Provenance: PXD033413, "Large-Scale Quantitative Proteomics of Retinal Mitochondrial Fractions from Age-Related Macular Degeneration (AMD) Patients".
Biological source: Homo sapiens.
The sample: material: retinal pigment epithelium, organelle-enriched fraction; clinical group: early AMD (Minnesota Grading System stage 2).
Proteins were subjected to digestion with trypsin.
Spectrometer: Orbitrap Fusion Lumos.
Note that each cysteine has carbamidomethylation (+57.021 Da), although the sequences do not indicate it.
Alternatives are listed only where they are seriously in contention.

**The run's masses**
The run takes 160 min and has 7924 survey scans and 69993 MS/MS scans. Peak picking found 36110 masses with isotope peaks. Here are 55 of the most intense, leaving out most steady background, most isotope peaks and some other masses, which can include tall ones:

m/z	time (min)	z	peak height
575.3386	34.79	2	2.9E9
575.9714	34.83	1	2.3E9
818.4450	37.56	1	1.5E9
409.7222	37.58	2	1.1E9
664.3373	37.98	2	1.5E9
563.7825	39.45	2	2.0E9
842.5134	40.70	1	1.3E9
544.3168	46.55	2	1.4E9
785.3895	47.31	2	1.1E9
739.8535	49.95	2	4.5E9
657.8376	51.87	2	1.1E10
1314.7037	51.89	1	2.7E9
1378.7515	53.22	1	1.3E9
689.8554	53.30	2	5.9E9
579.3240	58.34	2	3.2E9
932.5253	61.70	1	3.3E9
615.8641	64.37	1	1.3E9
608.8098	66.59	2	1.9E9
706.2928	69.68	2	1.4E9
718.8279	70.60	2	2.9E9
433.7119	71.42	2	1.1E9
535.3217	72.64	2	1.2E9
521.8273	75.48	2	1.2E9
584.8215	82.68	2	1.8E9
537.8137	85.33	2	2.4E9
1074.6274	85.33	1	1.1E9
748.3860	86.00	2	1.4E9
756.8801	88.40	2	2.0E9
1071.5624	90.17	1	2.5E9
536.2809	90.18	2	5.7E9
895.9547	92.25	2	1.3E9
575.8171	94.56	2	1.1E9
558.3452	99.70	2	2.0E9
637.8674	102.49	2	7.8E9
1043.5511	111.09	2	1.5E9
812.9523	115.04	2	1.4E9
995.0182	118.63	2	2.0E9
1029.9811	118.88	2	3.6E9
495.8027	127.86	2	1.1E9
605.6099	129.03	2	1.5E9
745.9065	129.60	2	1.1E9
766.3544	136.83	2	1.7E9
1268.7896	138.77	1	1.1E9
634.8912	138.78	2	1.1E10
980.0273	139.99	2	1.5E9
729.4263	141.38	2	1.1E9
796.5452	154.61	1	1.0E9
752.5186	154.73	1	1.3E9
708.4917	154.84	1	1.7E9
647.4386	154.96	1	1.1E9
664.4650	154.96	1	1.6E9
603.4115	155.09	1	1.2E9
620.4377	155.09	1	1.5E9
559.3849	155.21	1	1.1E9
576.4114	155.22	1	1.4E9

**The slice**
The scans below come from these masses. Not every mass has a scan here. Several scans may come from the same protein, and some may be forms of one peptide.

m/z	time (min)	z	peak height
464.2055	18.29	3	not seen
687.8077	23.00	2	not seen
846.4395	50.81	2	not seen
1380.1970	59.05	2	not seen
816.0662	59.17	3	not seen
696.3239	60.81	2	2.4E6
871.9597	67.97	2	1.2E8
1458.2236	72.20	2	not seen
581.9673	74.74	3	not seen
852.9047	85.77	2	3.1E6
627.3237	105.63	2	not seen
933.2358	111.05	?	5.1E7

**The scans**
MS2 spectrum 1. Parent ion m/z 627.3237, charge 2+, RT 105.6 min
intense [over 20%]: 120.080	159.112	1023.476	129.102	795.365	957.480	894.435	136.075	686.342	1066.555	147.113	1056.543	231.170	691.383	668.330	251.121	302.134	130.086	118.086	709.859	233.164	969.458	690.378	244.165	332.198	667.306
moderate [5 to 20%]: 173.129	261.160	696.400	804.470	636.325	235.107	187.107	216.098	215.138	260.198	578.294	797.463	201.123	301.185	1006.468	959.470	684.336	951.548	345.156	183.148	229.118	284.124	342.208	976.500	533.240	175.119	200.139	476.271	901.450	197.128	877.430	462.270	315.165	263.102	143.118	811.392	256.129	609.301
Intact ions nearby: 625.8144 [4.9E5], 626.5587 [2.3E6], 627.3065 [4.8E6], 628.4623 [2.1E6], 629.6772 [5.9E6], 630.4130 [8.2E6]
Explained peaks: 118.086 = y1; 231.170 = y2; 667.306 = b5; 795.365 = b6; 894.435 = b7; 1023.476 = b8; 120.080 = immonium F
Putative peptide: KFEDFQVELV
Match confidence: confident
From: Spectrin alpha chain, erythrocytic 1 (SPTA1, P02549)

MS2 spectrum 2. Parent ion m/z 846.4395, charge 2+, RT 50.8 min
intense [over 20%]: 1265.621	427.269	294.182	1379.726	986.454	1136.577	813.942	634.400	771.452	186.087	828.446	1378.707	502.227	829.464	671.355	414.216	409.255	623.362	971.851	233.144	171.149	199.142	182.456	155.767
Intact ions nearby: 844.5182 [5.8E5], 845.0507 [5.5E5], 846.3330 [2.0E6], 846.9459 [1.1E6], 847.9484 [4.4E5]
Explained peaks: 294.182 = y2; 634.400 = y5; 771.452 = y6; 1136.577 = y9; 1265.621 = y10; 1378.707 = y11; 186.087 = b2; 427.269 = b4; 409.255 = b4-18; 414.216 = YHL internal
Putative peptide: GQKLEDSYHLQVFK
Match confidence: confident
From: Spectrin alpha chain, erythrocytic 1 (SPTA1, P02549)

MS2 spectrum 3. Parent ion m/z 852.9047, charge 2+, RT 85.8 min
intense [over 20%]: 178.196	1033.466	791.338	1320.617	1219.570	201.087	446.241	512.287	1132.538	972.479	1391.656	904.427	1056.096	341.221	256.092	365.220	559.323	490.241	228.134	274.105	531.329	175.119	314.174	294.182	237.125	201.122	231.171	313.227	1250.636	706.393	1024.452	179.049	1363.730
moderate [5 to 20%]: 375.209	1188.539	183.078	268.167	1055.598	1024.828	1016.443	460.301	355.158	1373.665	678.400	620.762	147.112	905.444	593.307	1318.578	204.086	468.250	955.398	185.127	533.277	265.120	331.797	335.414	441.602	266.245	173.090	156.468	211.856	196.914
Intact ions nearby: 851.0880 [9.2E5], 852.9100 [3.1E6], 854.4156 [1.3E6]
Explained peaks: 175.119 = y1; 490.241 = y3; 791.338 = y6; 904.427 = y7; 1033.466 = y8; 1132.538 = y9; 1219.570 = y10; 1320.617 = y11; 1391.656 = y12; 201.087 = b2; 314.174 = b3; 1016.443 = y8-17; 183.078 = b2-18; 468.250 = b5-18
Putative peptide: EAIATSVELGEDWER
Match confidence: confident
From: Spectrin alpha chain, erythrocytic 1 (SPTA1, P02549)

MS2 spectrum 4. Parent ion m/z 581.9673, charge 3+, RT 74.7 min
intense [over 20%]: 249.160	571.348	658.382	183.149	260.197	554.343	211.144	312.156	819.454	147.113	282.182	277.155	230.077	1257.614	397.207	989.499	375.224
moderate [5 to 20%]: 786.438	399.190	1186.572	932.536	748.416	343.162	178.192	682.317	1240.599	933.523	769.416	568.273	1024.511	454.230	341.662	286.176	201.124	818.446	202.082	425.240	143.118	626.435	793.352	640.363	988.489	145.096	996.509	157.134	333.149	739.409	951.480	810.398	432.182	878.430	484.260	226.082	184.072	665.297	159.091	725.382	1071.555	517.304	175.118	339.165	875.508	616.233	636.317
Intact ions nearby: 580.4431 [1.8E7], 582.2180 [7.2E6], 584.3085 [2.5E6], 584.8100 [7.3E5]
Explained peaks: 147.113 = y1; 260.197 = y2; 375.224 = y3; 571.348 = y5; 286.176 = y5^2; 658.382 = y6; 786.438 = y7; 1071.555 = y10; 1186.572 = y11; 1257.614 = y12; 277.155 = b2; 640.363 = y6-18; 769.416 = y7-17; 996.509 = y9-18; 249.160 = a2; 183.149 = PI-28 internal; 211.144 = PI internal; 282.182 = PIA internal; 312.156 = PVD internal; 397.207 = PIAN(+0.98) internal; 399.190 = SPVD internal; 425.240 = PVDI internal; 454.230 = PIAN(+0.98)G internal; 568.273 = PIAN(+0.98)GN internal
Putative peptide: LYPIAN(+0.98)GNNQSPVDIK
Match confidence: probable
From: Carbonic anhydrase 1 (CA1, P00915)

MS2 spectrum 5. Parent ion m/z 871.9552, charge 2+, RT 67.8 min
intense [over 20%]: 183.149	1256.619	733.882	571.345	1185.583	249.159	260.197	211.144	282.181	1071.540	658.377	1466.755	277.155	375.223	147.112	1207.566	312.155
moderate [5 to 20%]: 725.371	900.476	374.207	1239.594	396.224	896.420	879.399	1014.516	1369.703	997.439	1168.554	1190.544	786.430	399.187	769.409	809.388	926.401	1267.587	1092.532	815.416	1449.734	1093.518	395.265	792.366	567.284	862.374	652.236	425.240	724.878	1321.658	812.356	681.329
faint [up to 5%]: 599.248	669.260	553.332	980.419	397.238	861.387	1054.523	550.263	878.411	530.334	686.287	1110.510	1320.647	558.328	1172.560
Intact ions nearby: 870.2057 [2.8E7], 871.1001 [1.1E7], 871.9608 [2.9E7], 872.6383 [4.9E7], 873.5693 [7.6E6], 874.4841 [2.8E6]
Relative to scan 4, the neutral mass is about 0.98 Da lighter. The peaks in common include that scan's b2, y1, y2, y3, y5, y6, y7 and y10. Moved by the same mass: that scan's y11 to 1185.583, y12 to 1256.619.
Explained peaks: 147.112 = y1; 260.197 = y2; 375.223 = y3; 571.345 = y5; 658.377 = y6; 786.430 = y7; 900.476 = y8; 1014.516 = y9; 1071.540 = y10; 1185.583 = y11; 1256.619 = y12; 1369.703 = y13; 1466.755 = y14; 733.882 = y14^2; 815.416 = y15^2; 277.155 = b2; 374.207 = b3; 558.328 = b5; 1172.560 = b11; 553.332 = y5-18; 769.409 = y7-17; 1054.523 = y10-17; 1168.554 = y11-17; 1239.594 = y12-17; 1449.734 = y14-17; 724.878 = y14-18^2; 725.371 = y14-17^2; 249.159 = a2; 530.334 = a5; 183.149 = PI-28 internal; 211.144 = PI internal; 282.181 = PIA internal; 312.155 = PVD internal; 396.224 = PIAN internal; 399.187 = SPVD internal; 425.240 = PVDI internal; 567.284 = PIANGN internal
Putative peptide: LYPIANGNNQSPVDIK
Match confidence: confident
From: Carbonic anhydrase 1 (CA1, P00915)

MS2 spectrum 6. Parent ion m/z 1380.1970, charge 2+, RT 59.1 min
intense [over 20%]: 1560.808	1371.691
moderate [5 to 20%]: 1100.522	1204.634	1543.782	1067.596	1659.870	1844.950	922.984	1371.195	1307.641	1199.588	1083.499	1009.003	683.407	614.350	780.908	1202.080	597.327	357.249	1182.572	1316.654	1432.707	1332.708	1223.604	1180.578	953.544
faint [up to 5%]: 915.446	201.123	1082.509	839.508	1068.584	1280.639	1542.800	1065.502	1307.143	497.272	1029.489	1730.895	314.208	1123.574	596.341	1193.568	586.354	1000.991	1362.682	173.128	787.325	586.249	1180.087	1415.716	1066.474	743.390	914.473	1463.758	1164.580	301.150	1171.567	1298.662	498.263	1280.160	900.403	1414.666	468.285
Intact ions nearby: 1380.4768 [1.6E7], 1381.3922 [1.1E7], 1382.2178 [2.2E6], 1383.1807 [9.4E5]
Explained peaks: 357.249 = y3; 586.354 = y5; 683.407 = y6; 839.508 = y7; 953.544 = y8; 1067.596 = y9; 1204.634 = y10; 1332.708 = y11; 1463.758 = y12; 1560.808 = y13; 780.908 = y13^2; 1659.870 = y14; 1730.895 = y15; 1844.950 = y16; 922.984 = y16^2; 1009.003 = y18^2; 1180.087 = y21^2; 1223.604 = y22^2; 1280.160 = y23^2; 201.123 = b2; 314.208 = b3; 614.350 = b6; 743.390 = b7; 915.446 = b9; 1029.489 = b10; 1100.522 = b11; 1199.588 = b12; 1202.080 = b22^2; 1307.143 = b24^2; 468.285 = y4-17; 1542.800 = y13-18; 1543.782 = y13-17; 914.473 = y16-17^2; 1171.567 = y21-17^2; 497.272 = b5-18; 498.263 = b5-17; 596.341 = b6-18; 597.327 = b6-17; 1082.509 = b11-18; 1083.499 = b11-17; 1182.572 = b12-17; 1193.568 = b22-17^2; 173.128 = a2; 1371.195 = precursor-18^2; 1371.691 = precursor-17^2; 301.150 = SNV internal; 1307.641 = b24^2 isotope
Putative peptide: SLLSNVEGDNAVPMQHNNRPTQPLK
Match confidence: confident
From: Carbonic anhydrase 1 (CA1, P00915)

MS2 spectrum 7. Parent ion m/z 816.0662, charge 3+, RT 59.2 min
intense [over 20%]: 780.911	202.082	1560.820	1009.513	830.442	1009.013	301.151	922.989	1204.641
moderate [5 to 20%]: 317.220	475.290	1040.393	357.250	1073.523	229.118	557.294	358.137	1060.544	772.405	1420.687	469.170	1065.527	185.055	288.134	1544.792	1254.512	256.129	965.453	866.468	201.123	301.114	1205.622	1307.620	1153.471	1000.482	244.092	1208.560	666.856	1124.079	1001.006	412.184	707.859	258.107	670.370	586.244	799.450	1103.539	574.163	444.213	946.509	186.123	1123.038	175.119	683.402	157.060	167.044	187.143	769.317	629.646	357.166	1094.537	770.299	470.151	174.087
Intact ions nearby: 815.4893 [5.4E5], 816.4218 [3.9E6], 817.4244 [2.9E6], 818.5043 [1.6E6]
Relative to scan 6, the neutral mass is about 313.20 Da lighter. The peaks in common include that scan's y3, y6, y10, y13, y13^2, y16^2 and y18^2. Shifted by that mass: that scan's b6 to 301.151 (b3 here).
Explained peaks: 357.250 = y3; 683.402 = y6; 1204.641 = y10; 666.856 = y11^2; 1560.820 = y13; 780.911 = y13^2; 830.442 = y14^2; 922.989 = y16^2; 1009.013 = y18^2; 1073.523 = y19^2; 202.082 = b2; 301.151 = b3; 772.405 = y13-17^2; 1000.482 = y18-17^2; 185.055 = b2-17; 412.184 = b4-18; 769.317 = b8-18; 770.299 = b8-17; 174.087 = a2; 201.123 = VE-28 internal; 229.118 = VE internal; 301.114 = DNA internal; 358.137 = GDNA internal; 1009.513 = y18^2 isotope
Putative peptide: SNVEGDNAVPMQHNNRPTQPLK
Match confidence: probable
From: Carbonic anhydrase 1 (CA1, P00915)

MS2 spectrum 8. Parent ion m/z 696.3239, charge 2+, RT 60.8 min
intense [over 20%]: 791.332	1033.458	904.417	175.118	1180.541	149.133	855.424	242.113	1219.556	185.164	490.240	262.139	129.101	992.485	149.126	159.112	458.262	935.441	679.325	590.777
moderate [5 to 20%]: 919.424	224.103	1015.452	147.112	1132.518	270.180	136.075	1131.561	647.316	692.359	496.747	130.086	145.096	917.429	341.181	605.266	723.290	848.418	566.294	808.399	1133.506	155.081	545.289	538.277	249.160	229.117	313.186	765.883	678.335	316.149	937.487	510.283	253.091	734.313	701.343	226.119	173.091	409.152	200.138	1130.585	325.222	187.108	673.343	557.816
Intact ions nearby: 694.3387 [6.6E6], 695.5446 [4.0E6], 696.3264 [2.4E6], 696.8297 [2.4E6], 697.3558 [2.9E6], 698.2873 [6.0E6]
Compared with scan 3, the neutral mass is about 313.16 Da lighter. Shared peaks include scan 3's y1, y3, y6, y7, y8, y9 and y10.
Explained peaks: 175.118 = y1; 490.240 = y3; 605.266 = y4; 734.313 = y5; 791.332 = y6; 904.417 = y7; 1033.458 = y8; 1132.518 = y9; 1219.556 = y10; 173.091 = b2; 1015.452 = y8-18; 155.081 = b2-18; 242.113 = b3-18; 341.181 = b4-18; 145.096 = a2; 159.112 = SV-28 internal; 187.108 = SV internal; 229.117 = VE internal; 316.149 = SVE internal
Putative peptide: ATSVELGEDWER
Match confidence: confident
From: Spectrin alpha chain, erythrocytic 1 (SPTA1, P02549)

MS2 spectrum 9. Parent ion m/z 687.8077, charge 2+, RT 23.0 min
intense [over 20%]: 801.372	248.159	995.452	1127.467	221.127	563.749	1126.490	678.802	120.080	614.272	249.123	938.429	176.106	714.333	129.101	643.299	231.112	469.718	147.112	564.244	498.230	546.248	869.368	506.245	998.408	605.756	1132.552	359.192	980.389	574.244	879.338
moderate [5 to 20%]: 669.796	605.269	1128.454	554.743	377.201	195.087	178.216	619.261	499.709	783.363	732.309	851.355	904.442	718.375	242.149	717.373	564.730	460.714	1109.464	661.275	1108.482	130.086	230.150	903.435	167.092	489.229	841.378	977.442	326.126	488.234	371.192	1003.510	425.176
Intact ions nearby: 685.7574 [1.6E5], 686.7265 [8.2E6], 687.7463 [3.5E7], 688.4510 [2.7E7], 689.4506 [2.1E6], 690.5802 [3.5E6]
Explained peaks: 147.112 = y1; 248.159 = y2; 377.201 = y3; 506.245 = y4; 643.299 = y5; 714.333 = y6; 801.372 = y7; 938.429 = y8; 469.718 = y8^2; 995.452 = y9; 498.230 = y9^2; 1126.490 = y10; 563.749 = y10^2; 614.272 = y11^2; 249.123 = b2; 574.244 = b5; 661.275 = b6; 732.309 = b7; 869.368 = b8; 998.408 = b9; 499.709 = b9^2; 129.101 = y1-18; 130.086 = y1-17; 230.150 = y2-18; 359.192 = y3-18; 488.234 = y4-18; 783.363 = y7-18; 460.714 = y8-18^2; 977.442 = y9-18; 1108.482 = y10-18; 554.743 = y10-18^2; 605.269 = y11-18^2; 231.112 = b2-18; 851.355 = b8-18; 221.127 = a2; 546.248 = a5; 841.378 = a8; 678.802 = precursor-18^2; 167.092 = GH-28 internal; 195.087 = GH internal; 326.126 = MGH internal; 425.176 = SAHE internal; 120.080 = immonium F
Putative peptide: FTMGHSAHEETK
Match confidence: confident
From: Spectrin alpha chain, erythrocytic 1 (SPTA1, P02549)

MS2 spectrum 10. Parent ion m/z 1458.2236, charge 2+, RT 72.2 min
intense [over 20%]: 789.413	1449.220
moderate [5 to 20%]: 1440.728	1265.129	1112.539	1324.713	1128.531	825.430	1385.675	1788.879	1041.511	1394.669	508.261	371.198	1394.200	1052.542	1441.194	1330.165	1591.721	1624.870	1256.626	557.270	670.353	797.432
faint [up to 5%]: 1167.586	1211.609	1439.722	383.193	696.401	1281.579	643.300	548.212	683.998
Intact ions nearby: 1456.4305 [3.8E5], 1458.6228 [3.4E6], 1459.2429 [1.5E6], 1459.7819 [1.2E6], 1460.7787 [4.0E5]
Explained peaks: 371.198 = y3; 508.261 = y4; 825.430 = y7; 1041.511 = y9; 1112.539 = y10; 1211.609 = y11; 1324.713 = y12; 1439.722 = y13; 1624.870 = y15; 1265.129 = y23^2; 696.401 = b6; 797.432 = b7; 1128.531 = b10; 1591.721 = b14; 1256.626 = y23-17^2; 1449.220 = precursor-18^2
Putative peptide: EKEPVLTSEDYGKDLVASEGLFHSHK
Match confidence: confident
From: Spectrin alpha chain, erythrocytic 1 (SPTA1, P02549)

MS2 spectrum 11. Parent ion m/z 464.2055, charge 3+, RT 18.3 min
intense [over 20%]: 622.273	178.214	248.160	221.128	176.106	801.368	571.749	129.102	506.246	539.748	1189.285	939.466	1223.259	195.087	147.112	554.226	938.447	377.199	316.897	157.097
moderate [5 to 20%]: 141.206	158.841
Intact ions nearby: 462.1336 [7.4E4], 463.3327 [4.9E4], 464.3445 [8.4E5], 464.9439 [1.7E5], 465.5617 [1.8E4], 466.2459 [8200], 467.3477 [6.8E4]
Relative to scan 9, this peptide measures about 15.99 Da heavier. Shared peaks include that scan's y1, y2, y3, y4, y7 and y8. Shifted by that mass, divided by the ion's charge: that scan's y10^2 to 571.749, y11^2 to 622.273.
Explained peaks: 147.112 = y1; 248.160 = y2; 377.199 = y3; 506.246 = y4; 801.368 = y7; 938.447 = y8; 571.749 = y10^2; 622.273 = y11^2; 129.102 = y1-18; 539.748 = y10-64^2; 221.128 = a2; 195.087 = GH internal
Putative peptide: FTM(+15.99)GHSAHEETK
Match confidence: confident
From: Spectrin alpha chain, erythrocytic 1 (SPTA1, P02549)

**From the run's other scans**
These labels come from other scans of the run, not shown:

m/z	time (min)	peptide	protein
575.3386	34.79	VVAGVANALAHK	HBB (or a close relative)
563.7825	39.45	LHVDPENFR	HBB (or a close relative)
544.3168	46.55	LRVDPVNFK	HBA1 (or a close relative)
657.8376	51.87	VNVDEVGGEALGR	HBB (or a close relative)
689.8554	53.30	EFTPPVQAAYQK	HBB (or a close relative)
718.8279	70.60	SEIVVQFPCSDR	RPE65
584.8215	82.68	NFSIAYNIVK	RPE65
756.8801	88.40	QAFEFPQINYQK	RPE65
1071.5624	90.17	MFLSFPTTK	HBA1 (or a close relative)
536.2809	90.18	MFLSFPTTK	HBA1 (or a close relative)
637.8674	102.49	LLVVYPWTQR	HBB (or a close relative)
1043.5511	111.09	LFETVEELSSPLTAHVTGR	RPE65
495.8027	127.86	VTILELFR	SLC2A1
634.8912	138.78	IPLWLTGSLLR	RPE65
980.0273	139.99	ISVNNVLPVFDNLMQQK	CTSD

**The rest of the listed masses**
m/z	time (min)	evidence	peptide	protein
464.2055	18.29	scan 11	FTM(+15.99)GHSAHEETK	SPTA1
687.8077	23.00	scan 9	FTMGHSAHEETK	SPTA1
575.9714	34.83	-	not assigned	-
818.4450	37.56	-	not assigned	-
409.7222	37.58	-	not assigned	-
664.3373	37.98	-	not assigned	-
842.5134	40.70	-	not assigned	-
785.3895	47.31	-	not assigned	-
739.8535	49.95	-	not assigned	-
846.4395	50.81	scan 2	GQKLEDSYHLQVFK	SPTA1
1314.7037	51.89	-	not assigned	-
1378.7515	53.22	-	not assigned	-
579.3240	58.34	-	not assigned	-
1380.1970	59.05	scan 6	SLLSNVEGDNAVPMQHNNRPTQPLK	CA1
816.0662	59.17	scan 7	SNVEGDNAVPMQHNNRPTQPLK	CA1
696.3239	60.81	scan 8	ATSVELGEDWER	SPTA1
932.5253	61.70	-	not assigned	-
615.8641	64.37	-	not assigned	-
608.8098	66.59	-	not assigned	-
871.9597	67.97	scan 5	LYPIANGNNQSPVDIK	CA1
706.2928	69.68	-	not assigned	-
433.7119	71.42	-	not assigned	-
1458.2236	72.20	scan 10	EKEPVLTSEDYGKDLVASEGLFHSHK	SPTA1
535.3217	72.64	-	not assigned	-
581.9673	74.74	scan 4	LYPIAN(+0.98)GNNQSPVDIK	CA1
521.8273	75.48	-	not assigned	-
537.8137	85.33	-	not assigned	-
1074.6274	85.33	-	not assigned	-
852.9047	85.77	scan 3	EAIATSVELGEDWER	SPTA1
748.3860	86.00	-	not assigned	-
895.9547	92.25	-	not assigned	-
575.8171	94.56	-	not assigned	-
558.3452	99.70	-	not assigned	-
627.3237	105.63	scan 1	KFEDFQVELV	SPTA1
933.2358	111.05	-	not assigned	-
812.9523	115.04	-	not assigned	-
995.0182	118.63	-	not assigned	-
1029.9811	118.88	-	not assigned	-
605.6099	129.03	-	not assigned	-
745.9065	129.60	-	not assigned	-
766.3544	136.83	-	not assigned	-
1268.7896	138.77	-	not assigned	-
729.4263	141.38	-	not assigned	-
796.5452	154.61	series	likely an ethoxylated polymer, one of a series with steps of C2H4O	-
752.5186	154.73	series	likely an ethoxylated polymer, one of a series with steps of C2H4O	-
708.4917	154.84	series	likely an ethoxylated polymer, one of a series with steps of C2H4O	-
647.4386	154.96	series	likely an ethoxylated polymer, one of a series with steps of C2H4O	-
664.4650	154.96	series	likely an ethoxylated polymer, one of a series with steps of C2H4O	-
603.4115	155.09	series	likely an ethoxylated polymer, one of a series with steps of C2H4O	-
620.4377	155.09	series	likely an ethoxylated polymer, one of a series with steps of C2H4O	-
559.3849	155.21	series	likely an ethoxylated polymer, one of a series with steps of C2H4O	-
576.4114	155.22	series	likely an ethoxylated polymer, one of a series with steps of C2H4O	-

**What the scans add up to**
- Scans 1, 2, 3, 8, 9, 10 and 11: 6 peptides of Spectrin alpha chain, erythrocytic 1 (SPTA1, P02549). These scans cover residues 46-59, 119-130, 178-192, 199-208 and 282-307 of its 2419 residues.
- Scans 4, 5, 6 and 7: 3 peptides of Carbonic anhydrase 1 (CA1, P00915). These scans cover residues 20-35 and 229-253 of its 261 residues.